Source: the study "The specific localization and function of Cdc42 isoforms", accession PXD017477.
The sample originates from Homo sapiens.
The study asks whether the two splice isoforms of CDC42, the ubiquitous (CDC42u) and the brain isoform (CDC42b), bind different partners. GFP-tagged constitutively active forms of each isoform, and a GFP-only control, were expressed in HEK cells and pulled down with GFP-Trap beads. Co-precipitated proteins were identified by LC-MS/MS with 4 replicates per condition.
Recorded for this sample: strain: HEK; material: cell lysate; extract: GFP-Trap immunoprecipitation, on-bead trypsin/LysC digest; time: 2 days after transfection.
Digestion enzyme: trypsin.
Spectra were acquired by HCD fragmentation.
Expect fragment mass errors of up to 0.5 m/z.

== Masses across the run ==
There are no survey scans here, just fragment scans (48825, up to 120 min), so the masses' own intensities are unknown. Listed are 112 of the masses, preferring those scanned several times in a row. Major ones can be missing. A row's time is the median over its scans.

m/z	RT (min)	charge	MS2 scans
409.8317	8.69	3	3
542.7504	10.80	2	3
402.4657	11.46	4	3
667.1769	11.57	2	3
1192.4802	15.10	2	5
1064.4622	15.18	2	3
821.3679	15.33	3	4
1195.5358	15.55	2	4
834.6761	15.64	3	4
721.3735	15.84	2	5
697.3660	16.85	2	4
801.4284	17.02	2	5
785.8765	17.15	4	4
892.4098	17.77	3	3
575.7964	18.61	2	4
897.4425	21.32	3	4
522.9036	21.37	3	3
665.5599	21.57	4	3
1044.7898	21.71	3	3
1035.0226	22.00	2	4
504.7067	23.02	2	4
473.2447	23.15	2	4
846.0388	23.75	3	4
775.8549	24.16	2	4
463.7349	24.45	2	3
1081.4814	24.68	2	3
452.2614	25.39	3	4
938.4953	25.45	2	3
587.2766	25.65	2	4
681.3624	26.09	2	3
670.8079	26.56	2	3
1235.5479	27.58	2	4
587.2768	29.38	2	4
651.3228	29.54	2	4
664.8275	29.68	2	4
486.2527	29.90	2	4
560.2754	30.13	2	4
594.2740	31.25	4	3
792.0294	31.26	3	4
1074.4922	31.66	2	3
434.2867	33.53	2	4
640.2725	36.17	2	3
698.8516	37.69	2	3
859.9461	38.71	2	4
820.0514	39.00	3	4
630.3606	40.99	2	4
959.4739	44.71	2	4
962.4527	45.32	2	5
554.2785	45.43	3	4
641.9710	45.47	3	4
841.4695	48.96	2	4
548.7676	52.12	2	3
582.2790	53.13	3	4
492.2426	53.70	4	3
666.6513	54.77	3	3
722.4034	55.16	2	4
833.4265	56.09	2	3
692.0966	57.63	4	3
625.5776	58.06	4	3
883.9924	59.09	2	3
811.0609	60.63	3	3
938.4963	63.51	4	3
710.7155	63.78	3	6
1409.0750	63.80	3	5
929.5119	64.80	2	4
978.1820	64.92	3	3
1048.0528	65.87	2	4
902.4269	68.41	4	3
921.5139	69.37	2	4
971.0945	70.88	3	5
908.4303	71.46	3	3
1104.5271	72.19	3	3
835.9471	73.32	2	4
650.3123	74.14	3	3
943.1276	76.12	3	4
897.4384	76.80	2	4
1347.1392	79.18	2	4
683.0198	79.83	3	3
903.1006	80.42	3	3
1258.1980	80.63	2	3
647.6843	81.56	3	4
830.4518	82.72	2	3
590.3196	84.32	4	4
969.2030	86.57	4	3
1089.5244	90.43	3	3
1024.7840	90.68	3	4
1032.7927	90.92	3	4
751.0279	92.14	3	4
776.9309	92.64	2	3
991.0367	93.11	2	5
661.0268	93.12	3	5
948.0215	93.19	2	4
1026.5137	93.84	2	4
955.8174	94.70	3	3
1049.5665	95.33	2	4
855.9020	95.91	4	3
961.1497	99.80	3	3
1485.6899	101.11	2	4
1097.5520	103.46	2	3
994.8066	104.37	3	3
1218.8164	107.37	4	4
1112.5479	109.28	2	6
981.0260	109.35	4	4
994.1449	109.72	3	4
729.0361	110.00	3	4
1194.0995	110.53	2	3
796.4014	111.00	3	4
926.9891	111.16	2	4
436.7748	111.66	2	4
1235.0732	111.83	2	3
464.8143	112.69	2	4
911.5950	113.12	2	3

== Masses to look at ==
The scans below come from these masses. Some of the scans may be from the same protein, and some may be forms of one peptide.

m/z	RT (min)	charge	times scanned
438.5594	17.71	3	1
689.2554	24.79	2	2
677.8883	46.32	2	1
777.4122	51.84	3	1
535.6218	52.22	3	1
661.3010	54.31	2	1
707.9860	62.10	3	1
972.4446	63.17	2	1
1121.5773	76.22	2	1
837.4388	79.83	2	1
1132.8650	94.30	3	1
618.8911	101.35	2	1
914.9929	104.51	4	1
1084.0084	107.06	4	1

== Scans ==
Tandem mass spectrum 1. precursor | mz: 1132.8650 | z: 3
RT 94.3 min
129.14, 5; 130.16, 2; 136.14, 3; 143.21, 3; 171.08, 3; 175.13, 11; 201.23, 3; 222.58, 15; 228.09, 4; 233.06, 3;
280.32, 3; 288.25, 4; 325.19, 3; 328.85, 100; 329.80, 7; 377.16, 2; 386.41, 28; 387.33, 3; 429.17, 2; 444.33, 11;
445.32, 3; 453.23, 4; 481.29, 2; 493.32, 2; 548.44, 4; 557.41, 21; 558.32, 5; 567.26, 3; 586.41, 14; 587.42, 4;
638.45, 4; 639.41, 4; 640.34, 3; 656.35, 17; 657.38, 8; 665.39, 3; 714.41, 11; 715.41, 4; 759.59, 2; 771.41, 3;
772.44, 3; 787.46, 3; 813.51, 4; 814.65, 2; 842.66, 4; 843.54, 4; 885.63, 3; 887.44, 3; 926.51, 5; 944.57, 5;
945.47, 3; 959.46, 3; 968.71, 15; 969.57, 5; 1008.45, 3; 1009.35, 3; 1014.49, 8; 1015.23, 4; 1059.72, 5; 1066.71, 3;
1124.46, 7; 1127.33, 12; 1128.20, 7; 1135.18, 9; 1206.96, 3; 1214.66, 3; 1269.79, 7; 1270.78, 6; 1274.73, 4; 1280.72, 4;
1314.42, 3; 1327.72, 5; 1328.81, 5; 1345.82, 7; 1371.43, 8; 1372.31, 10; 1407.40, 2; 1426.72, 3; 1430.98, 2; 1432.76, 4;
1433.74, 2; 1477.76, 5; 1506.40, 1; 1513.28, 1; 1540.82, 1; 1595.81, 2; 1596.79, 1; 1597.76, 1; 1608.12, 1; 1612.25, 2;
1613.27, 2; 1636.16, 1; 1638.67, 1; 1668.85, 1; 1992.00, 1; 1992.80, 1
Best match: AVGE[-18.0106]PM[+15.9949]RPLAEECCQLGLGLCDQVDDPDLRR (confidence 0.20) / AVGEPM[+15.9949]RPLAE[-18.0106]ECCQLGLGLCDQVDDPDLRR (confidence 0.15) / none of these (confidence 0.65)
Positional isomers that this scan does not fully resolve.
Protein: Importin-4 (IPO4, Q8TEX9), if the peptide is right
Annotated peaks, taking the likeliest candidate:
* 175.13 = y(1)
* 444.33 = y(3)
* 222.58 = y(3) 2+
* 280.32 = y(4) 2+
* 656.35 = y(5)
* 328.85 = y(5) 2+
* 771.41 = y(6)
* 386.41 = y(6) 2+
* 557.41 = y(9) 2+
* 1008.45 = y(18) 2+
* 1124.46 = y(20) 2+
* 171.08 = b(2)
* 228.09 = b(3)
* 1426.72 = y(12)-H2O
* 143.21 = a(2)
* 1127.33 = prec-H2O 3+
* 445.32 = y(3) iso1
* 657.38 = y(5) iso1

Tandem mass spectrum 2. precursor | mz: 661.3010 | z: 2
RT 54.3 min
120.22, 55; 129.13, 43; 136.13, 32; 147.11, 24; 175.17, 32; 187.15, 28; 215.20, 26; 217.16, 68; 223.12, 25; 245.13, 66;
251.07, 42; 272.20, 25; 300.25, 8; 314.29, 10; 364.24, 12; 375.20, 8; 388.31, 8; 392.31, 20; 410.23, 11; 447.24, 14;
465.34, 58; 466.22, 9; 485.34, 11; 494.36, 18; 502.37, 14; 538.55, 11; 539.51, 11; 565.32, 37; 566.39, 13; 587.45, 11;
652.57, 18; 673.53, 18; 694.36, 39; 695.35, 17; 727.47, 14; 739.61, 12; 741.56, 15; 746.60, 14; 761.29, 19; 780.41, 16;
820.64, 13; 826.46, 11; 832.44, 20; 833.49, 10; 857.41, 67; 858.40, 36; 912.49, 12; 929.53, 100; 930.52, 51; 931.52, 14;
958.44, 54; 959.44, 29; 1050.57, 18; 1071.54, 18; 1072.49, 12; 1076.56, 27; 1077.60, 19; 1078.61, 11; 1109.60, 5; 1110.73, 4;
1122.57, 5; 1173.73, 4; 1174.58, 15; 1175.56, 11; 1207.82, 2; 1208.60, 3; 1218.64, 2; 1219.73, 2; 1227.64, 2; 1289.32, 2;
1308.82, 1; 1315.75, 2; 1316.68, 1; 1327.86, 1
Best match: FCLTYEASMTR (confidence 0.90)
Protein: Carnitine O-palmitoyltransferase 1, liver isoform (CPT1A, P50416) (or a close relative)
Annotated peaks:
* 175.17 = y(1)
* 494.36 = y(4)
* 565.32 = y(5)
* 694.36 = y(6)
* 857.41 = y(7)
* 958.44 = y(8)
* 1071.54 = y(9)
* 1174.58 = y(10)
* 251.07 = b(2)
* 364.24 = b(3)
* 465.34 = b(4)
* 447.24 = b(4)-H2O
* 223.12 = a(2)
* 652.57 = prec-H2O 2+
* 136.13 = Y immonium
* 466.22 = b(4) iso1
* 566.39 = y(5) iso1
* 695.35 = y(6) iso1
* 858.40 = y(7) iso1
* 959.44 = y(8) iso1
* 1072.49 = y(9) iso1
* 1175.56 = y(10) iso1

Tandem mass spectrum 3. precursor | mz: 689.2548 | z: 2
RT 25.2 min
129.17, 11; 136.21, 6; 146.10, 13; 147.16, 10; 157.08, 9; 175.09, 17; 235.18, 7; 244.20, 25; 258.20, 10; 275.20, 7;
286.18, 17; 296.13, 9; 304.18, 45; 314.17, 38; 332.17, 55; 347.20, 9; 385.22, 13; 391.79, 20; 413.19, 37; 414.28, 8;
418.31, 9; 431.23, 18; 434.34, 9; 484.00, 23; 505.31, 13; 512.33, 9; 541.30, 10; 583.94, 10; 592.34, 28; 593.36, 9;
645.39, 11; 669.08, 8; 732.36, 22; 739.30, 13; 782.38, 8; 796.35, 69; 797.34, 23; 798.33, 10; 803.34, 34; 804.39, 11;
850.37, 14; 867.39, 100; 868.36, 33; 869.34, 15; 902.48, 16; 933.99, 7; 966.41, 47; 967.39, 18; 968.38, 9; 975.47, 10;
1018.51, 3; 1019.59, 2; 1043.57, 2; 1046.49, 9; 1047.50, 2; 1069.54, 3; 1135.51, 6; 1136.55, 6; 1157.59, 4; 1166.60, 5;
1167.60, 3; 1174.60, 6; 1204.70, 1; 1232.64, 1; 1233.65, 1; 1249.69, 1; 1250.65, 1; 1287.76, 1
Best match: no peptide assigned

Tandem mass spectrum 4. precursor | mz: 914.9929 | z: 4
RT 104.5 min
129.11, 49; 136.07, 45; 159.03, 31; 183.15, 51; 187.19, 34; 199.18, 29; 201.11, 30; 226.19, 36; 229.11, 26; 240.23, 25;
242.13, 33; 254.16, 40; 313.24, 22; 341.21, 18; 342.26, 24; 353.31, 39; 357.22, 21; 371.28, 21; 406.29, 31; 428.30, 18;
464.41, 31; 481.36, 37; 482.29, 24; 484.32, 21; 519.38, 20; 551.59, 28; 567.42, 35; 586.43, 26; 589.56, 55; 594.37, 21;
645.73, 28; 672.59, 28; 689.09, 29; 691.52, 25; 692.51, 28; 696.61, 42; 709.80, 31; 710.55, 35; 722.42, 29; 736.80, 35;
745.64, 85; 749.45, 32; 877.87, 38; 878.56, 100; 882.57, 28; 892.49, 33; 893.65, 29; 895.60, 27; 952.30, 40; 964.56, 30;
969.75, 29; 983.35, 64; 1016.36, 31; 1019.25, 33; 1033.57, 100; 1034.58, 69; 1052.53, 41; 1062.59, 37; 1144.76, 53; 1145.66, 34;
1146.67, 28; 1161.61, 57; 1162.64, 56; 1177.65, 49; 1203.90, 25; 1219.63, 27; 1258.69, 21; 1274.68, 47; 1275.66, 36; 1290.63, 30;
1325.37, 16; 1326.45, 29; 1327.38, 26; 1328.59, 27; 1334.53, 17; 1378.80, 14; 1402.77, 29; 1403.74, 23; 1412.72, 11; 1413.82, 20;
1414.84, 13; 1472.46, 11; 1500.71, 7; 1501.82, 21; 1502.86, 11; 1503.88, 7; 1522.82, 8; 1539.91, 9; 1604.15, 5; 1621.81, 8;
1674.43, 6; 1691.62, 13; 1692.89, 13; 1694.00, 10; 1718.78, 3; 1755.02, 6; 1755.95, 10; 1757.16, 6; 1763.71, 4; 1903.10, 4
Best match: IGGQGSGHVVAVDLQAMAPLPGVVQIQGDITQ[+0.9840]LSTAK (confidence 0.50) / IGGQGSGHVVAVDLQAMAPLPGVVQIQGDITQLSTAK at M+1 (confidence 0.45)
Protein: tRNA (cytidine(32)/guanosine(34)-2'-O)-methyltransferase (FTSJ1, Q9UET6)
Annotated peaks, taking the likeliest candidate:
* 406.29 = y(4)
* 519.38 = y(5)
* 749.45 = y(7)
* 1034.58 = y(10)
* 1162.64 = y(11)
* 1275.66 = y(12)
* 1403.74 = y(13)
* 1502.86 = y(14)
* 1755.95 = y(17)
* 878.56 = y(17) 2+
* 983.35 = y(19) 2+
* 1019.25 = y(20) 2+
* 892.49 = b(10)
* 1062.59 = b(12)
* 1177.65 = b(13)
* 589.56 = b(13) 2+
* 1290.63 = b(14)
* 645.73 = b(14) 2+
* 745.64 = b(16) 2+
* 129.11 = y(1)-H2O
* 1258.69 = y(12)-NH3
* 1763.71 = y(36)-H2O 2+
* 1503.88 = y(14) iso1

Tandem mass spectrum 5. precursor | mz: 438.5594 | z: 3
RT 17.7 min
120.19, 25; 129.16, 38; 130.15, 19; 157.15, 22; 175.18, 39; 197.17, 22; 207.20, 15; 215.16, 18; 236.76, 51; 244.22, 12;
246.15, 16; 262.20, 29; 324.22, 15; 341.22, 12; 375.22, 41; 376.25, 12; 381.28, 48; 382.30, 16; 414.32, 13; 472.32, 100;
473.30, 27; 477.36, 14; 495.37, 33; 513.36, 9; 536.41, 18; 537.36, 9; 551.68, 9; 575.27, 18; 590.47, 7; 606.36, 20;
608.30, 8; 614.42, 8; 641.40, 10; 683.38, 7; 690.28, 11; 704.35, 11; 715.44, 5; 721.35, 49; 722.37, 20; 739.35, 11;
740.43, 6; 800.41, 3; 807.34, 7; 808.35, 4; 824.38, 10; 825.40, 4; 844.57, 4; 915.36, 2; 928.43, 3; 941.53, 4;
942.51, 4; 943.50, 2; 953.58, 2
Best match: EIRPQDCPISR (confidence 0.90)
Protein: tRNA (cytidine(32)/guanosine(34)-2'-O)-methyltransferase (FTSJ1, Q9UET6)
Annotated peaks:
* 175.18 = y(1)
* 262.20 = y(2)
* 375.22 = y(3)
* 472.32 = y(4)
* 236.76 = y(4) 2+
* 575.27 = y(5)
* 690.28 = y(6)
* 915.36 = y(8)
* 536.41 = y(9) 2+
* 739.35 = b(6)
* 157.15 = y(1)-H2O
* 244.22 = y(2)-H2O
* 800.41 = y(7)-H2O
* 381.28 = b(3)-H2O
* 606.36 = b(5)-H2O
* 721.35 = b(6)-H2O
* 824.38 = b(7)-H2O
* 215.16 = a(2)
* 376.25 = y(3) iso1
* 382.30 = b(3)-H2O iso1
* 473.30 = y(4) iso1
* 722.37 = b(6)-H2O iso1
* 740.43 = b(6) iso1

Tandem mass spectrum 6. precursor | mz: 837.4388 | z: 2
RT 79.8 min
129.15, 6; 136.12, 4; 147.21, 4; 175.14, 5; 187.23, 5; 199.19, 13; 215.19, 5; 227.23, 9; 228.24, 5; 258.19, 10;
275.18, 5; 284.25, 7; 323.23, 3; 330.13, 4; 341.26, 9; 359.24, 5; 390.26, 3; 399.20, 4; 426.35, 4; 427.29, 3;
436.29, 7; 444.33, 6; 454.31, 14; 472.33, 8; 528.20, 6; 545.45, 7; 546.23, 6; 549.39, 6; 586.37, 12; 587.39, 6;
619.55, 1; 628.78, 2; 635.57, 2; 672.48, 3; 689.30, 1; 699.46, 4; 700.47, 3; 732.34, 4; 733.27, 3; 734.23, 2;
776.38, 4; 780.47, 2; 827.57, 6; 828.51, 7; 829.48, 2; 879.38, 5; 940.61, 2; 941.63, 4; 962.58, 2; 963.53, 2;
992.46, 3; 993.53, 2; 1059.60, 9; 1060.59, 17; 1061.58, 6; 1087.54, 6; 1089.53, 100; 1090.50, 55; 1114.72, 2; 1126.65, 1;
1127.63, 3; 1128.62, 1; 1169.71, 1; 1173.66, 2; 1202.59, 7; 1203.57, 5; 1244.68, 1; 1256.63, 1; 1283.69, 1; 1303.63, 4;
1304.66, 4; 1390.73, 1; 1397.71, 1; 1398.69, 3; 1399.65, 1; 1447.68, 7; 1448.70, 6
Best match: LLGSTIPLCSAQWER (confidence 0.90)
Protein: Carnitine O-palmitoyltransferase 1, liver isoform (CPT1A, P50416)
Annotated peaks:
* 175.14 = y(1)
* 689.30 = y(5)
* 776.38 = y(6)
* 879.38 = y(7)
* 992.46 = y(8)
* 1089.53 = y(9)
* 545.45 = y(9) 2+
* 1202.59 = y(10)
* 1303.63 = y(11)
* 1447.68 = y(13)
* 227.23 = b(2)
* 284.25 = b(3)
* 472.33 = b(5)
* 454.31 = b(5)-H2O
* 199.19 = a(2)
* 444.33 = a(5)
* 828.51 = prec-H2O 2+
* 993.53 = y(8) iso1
* 1090.50 = y(9) iso1
* 1203.57 = y(10) iso1
* 1304.66 = y(11) iso1
* 1448.70 = y(13) iso1

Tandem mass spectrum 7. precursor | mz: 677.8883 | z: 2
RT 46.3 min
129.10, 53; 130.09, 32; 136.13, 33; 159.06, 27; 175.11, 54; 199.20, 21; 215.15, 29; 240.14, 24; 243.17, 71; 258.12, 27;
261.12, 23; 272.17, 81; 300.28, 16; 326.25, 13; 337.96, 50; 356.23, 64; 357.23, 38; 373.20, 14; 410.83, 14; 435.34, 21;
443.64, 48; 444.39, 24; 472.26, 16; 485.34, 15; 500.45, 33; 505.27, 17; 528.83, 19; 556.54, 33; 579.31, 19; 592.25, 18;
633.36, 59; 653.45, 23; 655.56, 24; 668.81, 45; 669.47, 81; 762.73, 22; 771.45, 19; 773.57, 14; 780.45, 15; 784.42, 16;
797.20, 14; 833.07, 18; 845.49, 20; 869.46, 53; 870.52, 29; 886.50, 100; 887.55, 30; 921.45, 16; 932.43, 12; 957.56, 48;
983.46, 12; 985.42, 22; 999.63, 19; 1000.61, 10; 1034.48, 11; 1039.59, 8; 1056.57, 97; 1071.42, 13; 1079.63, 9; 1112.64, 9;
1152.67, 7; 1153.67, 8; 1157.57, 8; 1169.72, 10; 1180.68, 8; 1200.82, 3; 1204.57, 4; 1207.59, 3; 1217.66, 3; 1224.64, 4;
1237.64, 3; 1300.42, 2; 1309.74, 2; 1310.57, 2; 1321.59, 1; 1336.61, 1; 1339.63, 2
Best match: ELLLPDTERIR (confidence 0.95)
Protein: Importin-4 (IPO4, Q8TEX9)
Annotated peaks:
* 175.11 = y(1)
* 337.96 = y(5) 2+
* 886.50 = y(7)
* 443.64 = y(7) 2+
* 999.63 = y(8)
* 500.45 = y(8) 2+
* 1112.64 = y(9)
* 243.17 = b(2)
* 356.23 = b(3)
* 1180.68 = b(10)
* 771.45 = y(6)-H2O
* 1207.59 = y(10)-H2O
* 215.15 = a(2)
* 653.45 = a(6)
* 1039.59 = a(9)
* 1152.67 = a(10)
* 668.81 = prec-H2O 2+
* 887.55 = y(7) iso1
* 1000.61 = y(8) iso1

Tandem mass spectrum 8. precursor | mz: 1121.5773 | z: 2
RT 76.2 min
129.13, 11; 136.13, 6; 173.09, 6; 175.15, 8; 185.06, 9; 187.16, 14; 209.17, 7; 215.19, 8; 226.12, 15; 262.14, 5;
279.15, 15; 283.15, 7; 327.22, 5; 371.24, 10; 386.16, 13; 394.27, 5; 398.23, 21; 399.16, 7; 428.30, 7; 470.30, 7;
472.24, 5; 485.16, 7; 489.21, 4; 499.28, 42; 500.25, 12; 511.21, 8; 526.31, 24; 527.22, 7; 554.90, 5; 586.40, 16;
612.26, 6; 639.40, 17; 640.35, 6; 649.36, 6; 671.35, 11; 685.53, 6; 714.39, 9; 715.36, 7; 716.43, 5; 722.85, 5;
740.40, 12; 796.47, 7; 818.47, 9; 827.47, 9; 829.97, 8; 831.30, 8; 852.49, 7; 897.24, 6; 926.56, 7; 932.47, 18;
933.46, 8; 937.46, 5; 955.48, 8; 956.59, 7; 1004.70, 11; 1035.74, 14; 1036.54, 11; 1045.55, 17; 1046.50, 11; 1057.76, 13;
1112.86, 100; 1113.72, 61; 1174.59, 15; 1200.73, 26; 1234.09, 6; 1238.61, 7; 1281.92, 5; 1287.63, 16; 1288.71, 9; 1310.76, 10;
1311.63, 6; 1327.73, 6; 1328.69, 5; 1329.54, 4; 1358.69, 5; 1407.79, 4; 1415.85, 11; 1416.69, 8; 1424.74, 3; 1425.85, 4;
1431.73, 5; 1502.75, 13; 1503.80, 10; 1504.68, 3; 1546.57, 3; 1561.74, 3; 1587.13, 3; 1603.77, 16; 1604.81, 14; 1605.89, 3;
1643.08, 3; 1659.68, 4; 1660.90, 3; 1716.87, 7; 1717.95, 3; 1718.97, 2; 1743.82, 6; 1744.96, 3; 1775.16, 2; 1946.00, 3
Best match: KPANDITSQLEINFGDLGRPG (confidence 0.99)
Protein: SERPINE1 mRNA-binding protein 1 (SERBP1, Q8NC51)
Annotated peaks:
* 173.09 = y(2)
* 386.16 = y(4)
* 499.28 = y(5)
* 671.35 = y(7)
* 818.47 = y(8)
* 932.47 = y(9)
* 1045.55 = y(10)
* 1174.59 = y(11)
* 1287.63 = y(12)
* 1415.85 = y(13)
* 1502.75 = y(14)
* 1603.77 = y(15)
* 1716.87 = y(16)
* 1946.00 = y(18)
* 1057.76 = y(20) 2+
* 226.12 = b(2)
* 526.31 = b(5)
* 639.40 = b(6)
* 740.40 = b(7)
* 827.47 = b(8)
* 955.48 = b(9)
* 1310.76 = b(12)
* 1424.74 = b(13)
* 1743.82 = b(16)
* 1035.74 = b(19) 2+
* 209.17 = b(2)-NH3
* 279.15 = b(3)-H2O
* 394.27 = b(4)-NH3
* 937.46 = b(9)-H2O
* 1407.79 = b(13)-NH3
* 1112.86 = prec-H2O 2+
* 500.25 = y(5) iso1
* 527.22 = b(5) iso1
* 640.35 = b(6) iso1
* 933.46 = y(9) iso1
* 1046.50 = y(10) iso1
* 1288.71 = y(12) iso1
* 1311.63 = b(12) iso1
* 1416.69 = y(13) iso1
* 1425.85 = b(13) iso1
* 1503.80 = y(14) iso1
* 1604.81 = y(15) iso1
* 1717.95 = y(16) iso1
* 1744.96 = b(16) iso1

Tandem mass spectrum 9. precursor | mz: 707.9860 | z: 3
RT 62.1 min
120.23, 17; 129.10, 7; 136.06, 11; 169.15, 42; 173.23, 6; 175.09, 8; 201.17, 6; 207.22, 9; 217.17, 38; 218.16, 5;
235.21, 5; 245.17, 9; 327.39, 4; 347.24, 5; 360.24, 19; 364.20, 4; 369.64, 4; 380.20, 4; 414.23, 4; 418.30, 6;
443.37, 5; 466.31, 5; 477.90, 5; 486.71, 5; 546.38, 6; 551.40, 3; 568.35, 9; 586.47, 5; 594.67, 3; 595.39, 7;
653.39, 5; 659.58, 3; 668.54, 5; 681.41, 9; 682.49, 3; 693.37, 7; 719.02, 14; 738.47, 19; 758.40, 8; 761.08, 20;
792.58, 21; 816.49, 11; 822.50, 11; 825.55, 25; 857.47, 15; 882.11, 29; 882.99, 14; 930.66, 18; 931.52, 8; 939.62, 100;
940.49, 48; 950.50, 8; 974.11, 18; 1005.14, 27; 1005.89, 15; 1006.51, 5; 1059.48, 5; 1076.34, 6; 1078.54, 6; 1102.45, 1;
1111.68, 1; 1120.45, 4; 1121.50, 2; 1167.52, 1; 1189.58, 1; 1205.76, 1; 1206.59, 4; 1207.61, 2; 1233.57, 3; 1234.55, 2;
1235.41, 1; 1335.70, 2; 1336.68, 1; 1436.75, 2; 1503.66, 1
Best match: LMDLECSRDGLMYEQYR (confidence 0.90)
Protein: Exocyst complex component 3 (EXOC3, O60645)
Annotated peaks:
* 175.09 = y(1)
* 466.31 = y(3)
* 595.39 = y(4)
* 758.40 = y(5)
* 1059.48 = y(8)
* 761.08 = y(12) 2+
* 825.55 = y(13) 2+
* 882.11 = y(14) 2+
* 939.62 = y(15) 2+
* 1005.14 = y(16) 2+
* 245.17 = b(2)
* 360.24 = b(3)
* 792.58 = b(7)
* 1120.45 = b(10)
* 1233.57 = b(11)
* 816.49 = y(13)-H2O 2+
* 217.17 = a(2)
* 136.06 = Y immonium
* 1121.50 = b(10) iso1
* 1234.55 = b(11) iso1

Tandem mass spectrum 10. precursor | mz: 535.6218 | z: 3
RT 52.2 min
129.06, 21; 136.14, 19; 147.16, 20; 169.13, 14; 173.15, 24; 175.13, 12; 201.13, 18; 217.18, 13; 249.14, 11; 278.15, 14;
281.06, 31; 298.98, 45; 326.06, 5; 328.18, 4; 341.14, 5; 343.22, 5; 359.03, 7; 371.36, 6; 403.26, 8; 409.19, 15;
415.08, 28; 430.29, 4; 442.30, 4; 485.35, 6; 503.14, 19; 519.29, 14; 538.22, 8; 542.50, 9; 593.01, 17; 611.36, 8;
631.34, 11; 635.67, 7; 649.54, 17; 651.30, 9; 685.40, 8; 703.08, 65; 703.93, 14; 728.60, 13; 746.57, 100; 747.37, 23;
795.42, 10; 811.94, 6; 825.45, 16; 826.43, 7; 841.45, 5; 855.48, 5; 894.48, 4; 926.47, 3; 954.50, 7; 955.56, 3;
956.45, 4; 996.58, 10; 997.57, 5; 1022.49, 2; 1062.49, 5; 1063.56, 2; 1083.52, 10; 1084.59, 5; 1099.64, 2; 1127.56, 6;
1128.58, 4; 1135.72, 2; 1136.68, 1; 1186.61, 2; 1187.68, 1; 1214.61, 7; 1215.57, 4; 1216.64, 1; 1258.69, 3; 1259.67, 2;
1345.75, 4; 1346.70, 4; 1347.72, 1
Best match: LSSVRPTNVLEMMK (confidence 0.99)
Protein: Serine/threonine-protein kinase 33 (STK33, Q9BYT3)
Annotated peaks:
* 147.16 = y(1)
* 278.15 = y(2)
* 409.19 = y(3)
* 538.22 = y(4)
* 651.30 = y(5)
* 326.06 = y(5) 2+
* 1062.49 = y(9)
* 703.08 = y(12) 2+
* 746.57 = y(13) 2+
* 201.13 = b(2)
* 371.36 = b(7) 2+
* 855.48 = b(8)
* 954.50 = b(9)
* 129.06 = y(1)-H2O
* 173.15 = a(2)
* 955.56 = b(9) iso1
* 1063.56 = y(9) iso1

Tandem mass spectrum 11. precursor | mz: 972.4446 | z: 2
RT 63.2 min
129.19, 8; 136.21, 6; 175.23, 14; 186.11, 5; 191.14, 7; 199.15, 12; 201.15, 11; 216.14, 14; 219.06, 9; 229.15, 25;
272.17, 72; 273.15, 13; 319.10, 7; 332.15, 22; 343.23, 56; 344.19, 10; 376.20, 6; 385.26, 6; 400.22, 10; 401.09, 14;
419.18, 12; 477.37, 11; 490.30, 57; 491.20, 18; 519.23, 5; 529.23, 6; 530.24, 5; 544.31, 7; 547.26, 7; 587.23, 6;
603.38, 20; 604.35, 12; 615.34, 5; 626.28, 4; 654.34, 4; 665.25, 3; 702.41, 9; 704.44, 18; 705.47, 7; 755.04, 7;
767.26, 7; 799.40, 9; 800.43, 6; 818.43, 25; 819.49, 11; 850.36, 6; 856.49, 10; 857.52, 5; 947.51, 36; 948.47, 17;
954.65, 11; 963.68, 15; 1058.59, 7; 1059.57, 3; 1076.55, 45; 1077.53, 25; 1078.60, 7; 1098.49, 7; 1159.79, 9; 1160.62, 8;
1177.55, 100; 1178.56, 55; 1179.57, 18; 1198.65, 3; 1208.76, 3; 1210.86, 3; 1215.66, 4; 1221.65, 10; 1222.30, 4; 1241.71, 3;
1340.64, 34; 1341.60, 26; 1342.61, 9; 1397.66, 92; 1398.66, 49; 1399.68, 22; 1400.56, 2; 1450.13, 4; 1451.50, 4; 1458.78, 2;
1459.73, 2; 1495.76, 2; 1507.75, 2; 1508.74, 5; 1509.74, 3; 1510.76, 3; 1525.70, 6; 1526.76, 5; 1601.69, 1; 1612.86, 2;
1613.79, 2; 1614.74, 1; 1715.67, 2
Best match: LDCSQGYTEENTIFAPR (confidence 0.90)
Protein: Protein PBDC1 (PBDC1, Q9BVG4)
Annotated peaks:
* 175.23 = y(1)
* 272.17 = y(2)
* 343.23 = y(3)
* 490.30 = y(4)
* 603.38 = y(5)
* 704.44 = y(6)
* 818.43 = y(7)
* 947.51 = y(8)
* 1076.55 = y(9)
* 1177.55 = y(10)
* 1340.64 = y(11)
* 1397.66 = y(12)
* 1525.70 = y(13)
* 1612.86 = y(14)
* 229.15 = b(2)
* 332.15 = b(3)
* 419.18 = b(4)
* 547.26 = b(5)
* 767.26 = b(7)
* 1601.69 = b(14)
* 1058.59 = y(9)-H2O
* 1507.75 = y(13)-H2O
* 1508.74 = y(13)-NH3
* 401.09 = b(4)-H2O
* 529.23 = b(5)-H2O
* 587.23 = b(6)-NH3
* 850.36 = b(8)-H2O
* 201.15 = a(2)
* 519.23 = a(5)
* 1098.49 = a(10)
* 963.68 = prec-H2O 2+
* 136.21 = Y immonium
* 491.20 = y(4) iso1
* 705.47 = y(6) iso1
* 819.49 = y(7) iso1
* 948.47 = y(8) iso1
* 1077.53 = y(9) iso1
* 1178.56 = y(10) iso1
* 1398.66 = y(12) iso1
* 1509.74 = y(13)-NH3 iso1
* 1526.76 = y(13) iso1
* 1613.79 = y(14) iso1

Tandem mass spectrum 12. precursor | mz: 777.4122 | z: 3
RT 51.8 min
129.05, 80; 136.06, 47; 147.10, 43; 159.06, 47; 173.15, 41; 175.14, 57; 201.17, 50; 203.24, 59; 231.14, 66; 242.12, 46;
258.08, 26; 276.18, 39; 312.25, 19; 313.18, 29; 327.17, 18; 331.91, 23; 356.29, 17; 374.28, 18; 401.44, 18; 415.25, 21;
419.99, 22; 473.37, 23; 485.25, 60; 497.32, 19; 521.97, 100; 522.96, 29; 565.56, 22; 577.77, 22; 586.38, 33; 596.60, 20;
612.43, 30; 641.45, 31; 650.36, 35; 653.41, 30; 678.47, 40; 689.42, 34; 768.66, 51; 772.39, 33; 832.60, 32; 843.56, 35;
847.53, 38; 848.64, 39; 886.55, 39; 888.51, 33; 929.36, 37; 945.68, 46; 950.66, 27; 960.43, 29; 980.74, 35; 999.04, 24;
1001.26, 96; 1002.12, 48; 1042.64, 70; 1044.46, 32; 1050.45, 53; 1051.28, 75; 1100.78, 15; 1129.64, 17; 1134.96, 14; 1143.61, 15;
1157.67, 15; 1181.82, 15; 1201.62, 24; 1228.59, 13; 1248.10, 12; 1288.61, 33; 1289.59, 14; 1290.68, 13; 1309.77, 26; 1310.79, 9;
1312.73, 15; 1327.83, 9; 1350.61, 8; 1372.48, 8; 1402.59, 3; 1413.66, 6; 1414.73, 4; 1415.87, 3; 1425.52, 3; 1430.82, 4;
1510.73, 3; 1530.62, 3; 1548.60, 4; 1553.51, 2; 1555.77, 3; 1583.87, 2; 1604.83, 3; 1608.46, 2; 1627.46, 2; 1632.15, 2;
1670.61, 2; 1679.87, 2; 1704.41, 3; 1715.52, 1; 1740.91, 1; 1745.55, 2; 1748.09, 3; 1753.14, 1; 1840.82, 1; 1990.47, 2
Best match: VMVTDADRSILSPGGSCGPIKVK (confidence 0.90)
Protein: General transcription factor II-I (GTF2I, P78347)
Annotated peaks:
* 147.10 = y(1)
* 374.28 = y(3)
* 641.45 = y(6)
* 945.68 = y(10)
* 473.37 = y(10) 2+
* 1042.64 = y(11)
* 521.97 = y(11) 2+
* 1129.64 = y(12)
* 565.56 = y(12) 2+
* 415.25 = y(13) 3+
* 678.47 = y(14) 2+
* 950.66 = y(19) 2+
* 1001.26 = y(20) 2+
* 1050.45 = y(21) 2+
* 231.14 = b(2)
* 1201.62 = b(11)
* 1288.61 = b(12)
* 129.05 = y(1)-H2O
* 356.29 = y(3)-H2O
* 312.25 = b(3)-H2O
* 203.24 = a(2)
* 888.51 = y(9) or b(8)
* 1289.59 = b(12) iso1

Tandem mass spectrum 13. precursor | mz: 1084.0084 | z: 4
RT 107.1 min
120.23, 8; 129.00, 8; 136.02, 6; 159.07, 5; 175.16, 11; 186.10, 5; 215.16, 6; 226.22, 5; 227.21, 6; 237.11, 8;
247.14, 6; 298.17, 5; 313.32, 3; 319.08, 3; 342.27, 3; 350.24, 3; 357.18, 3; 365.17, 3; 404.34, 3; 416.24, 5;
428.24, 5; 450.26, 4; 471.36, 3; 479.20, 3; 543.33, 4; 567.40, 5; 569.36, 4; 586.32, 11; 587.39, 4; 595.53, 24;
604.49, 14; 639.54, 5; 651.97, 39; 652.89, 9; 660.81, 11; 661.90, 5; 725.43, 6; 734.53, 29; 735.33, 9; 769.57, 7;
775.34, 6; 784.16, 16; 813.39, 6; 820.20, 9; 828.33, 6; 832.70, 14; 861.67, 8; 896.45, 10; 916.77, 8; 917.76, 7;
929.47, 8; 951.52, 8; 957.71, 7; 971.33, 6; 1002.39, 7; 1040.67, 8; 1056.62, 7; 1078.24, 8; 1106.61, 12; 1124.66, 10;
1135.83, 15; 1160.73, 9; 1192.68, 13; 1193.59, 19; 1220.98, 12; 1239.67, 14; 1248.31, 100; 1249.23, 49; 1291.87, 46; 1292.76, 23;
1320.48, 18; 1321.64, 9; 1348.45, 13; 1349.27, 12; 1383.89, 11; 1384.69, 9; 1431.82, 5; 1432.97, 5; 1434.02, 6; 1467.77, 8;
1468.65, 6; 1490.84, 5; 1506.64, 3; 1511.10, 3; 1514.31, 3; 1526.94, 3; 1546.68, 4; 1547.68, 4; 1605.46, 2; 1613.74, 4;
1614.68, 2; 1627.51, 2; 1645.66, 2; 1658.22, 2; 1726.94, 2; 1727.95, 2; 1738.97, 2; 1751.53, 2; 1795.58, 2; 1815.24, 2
Best match: SSECMKDDPITLFVALSPQGTAQGELFLDDGHTFN[+0.9840]YQTR (confidence 0.10) / SSECMKDDPITLFVALSPQ[+0.9840]GTAQGELFLDDGHTFNYQTR (confidence 0.10) / SSECMKDDPITLFVALSPQGTAQ[+0.9840]GELFLDDGHTFNYQTR (confidence 0.05) / none of these (confidence 0.75)
Positional isomers that this scan does not fully resolve.
Protein: Neutral alpha-glucosidase AB (GANAB, Q14697), if the peptide is right
Annotated peaks, taking the likeliest candidate:
* 404.34 = y(3)
* 567.40 = y(4)
* 1124.66 = y(9)
* 1239.67 = y(10)
* 1727.95 = y(14)
* 957.71 = y(16) 2+
* 1248.31 = y(22) 2+
* 1291.87 = y(23) 2+
* 896.45 = b(8)
* 604.49 = b(11) 2+
* 660.81 = b(12) 2+
* 784.16 = b(14) 2+
* 595.53 = b(11)-H2O 2+
* 651.97 = b(12)-H2O 2+
* 175.16 = b(2) or y(1)
* 734.53 = b(13) 2+ or y(12) 2+
* 1106.61 = b(10) or y(9)-H2O
* 120.23 = F immonium

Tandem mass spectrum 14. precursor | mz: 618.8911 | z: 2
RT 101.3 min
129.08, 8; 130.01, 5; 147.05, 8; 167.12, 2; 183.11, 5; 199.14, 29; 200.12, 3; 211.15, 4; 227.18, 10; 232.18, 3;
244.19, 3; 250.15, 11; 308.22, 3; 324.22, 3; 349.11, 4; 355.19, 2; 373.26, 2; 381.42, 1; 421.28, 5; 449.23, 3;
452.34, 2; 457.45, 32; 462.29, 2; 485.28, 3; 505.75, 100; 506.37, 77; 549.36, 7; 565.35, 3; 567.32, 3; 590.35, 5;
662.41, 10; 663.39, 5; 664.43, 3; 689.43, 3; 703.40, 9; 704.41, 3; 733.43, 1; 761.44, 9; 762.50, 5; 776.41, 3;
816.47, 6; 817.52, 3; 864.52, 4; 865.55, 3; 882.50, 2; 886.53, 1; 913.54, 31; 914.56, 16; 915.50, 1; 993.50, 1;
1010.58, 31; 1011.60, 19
Best match: LLPPLLQIVCK (confidence 0.90)
Protein: Importin-4 (IPO4, Q8TEX9)
Annotated peaks:
* 147.05 = y(1)
* 250.15 = y(2)
* 349.11 = y(3)
* 462.29 = y(4)
* 590.35 = y(5)
* 703.40 = y(6)
* 816.47 = y(7)
* 913.54 = y(8)
* 457.45 = y(8) 2+
* 1010.58 = y(9)
* 505.75 = y(9) 2+
* 227.18 = b(2)
* 324.22 = b(3)
* 421.28 = b(4)
* 129.08 = y(1)-H2O
* 232.18 = y(2)-H2O
* 199.14 = a(2)
* 704.41 = y(6) iso1
* 817.52 = y(7) iso1
* 914.56 = y(8) iso1
* 1011.60 = y(9) iso1

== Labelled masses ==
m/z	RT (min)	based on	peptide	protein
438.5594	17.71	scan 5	EIRPQDCPISR	FTSJ1
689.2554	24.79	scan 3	unassigned	-
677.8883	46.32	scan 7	ELLLPDTERIR	IPO4
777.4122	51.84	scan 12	VMVTDADRSILSPGGSCGPIKVK	GTF2I
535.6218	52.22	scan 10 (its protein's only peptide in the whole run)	LSSVRPTNVLEMMK	STK33 (rests on one peptide)
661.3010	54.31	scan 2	FCLTYEASMTR	CPT1A (or a close relative)
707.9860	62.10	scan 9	LMDLECSRDGLMYEQYR	EXOC3
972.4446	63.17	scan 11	LDCSQGYTEENTIFAPR	PBDC1
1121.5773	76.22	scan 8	KPANDITSQLEINFGDLGRPG	SERBP1
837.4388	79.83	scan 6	LLGSTIPLCSAQWER	CPT1A
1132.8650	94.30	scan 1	AVGE[-18.0106]PM[+15.9949]RPLAEECCQLGLGLCDQVDDPDLRR (only a guess)	IPO4, if the peptide is right
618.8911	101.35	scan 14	LLPPLLQIVCK	IPO4
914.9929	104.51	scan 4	IGGQGSGHVVAVDLQAMAPLPGVVQIQGDITQ[+0.9840]LSTAK (modification uncertain)	FTSJ1
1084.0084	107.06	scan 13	SSECMKDDPITLFVALSPQGTAQGELFLDDGHTFN[+0.9840]YQTR (only a guess)	GANAB, if the peptide is right

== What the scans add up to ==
- Scans 2 and 6: 2 peptides of Carnitine O-palmitoyltransferase 1, liver isoform (CPT1A, P50416). These scans cover residues 296-310 and 585-595 of its 773 residues. 1 of the peptides could also come from a close relative.
- Scans 4 and 5: 2 peptides of tRNA (cytidine(32)/guanosine(34)-2'-O)-methyltransferase (FTSJ1, Q9UET6). These scans cover residues 63-99 and 289-299 of its 329 residues.
- Scans 7 and 14: 2 peptides of Importin-4 (IPO4, Q8TEX9). These scans cover residues 12-22 and 391-401 of its 1081 residues. Scan 1 may belong here too.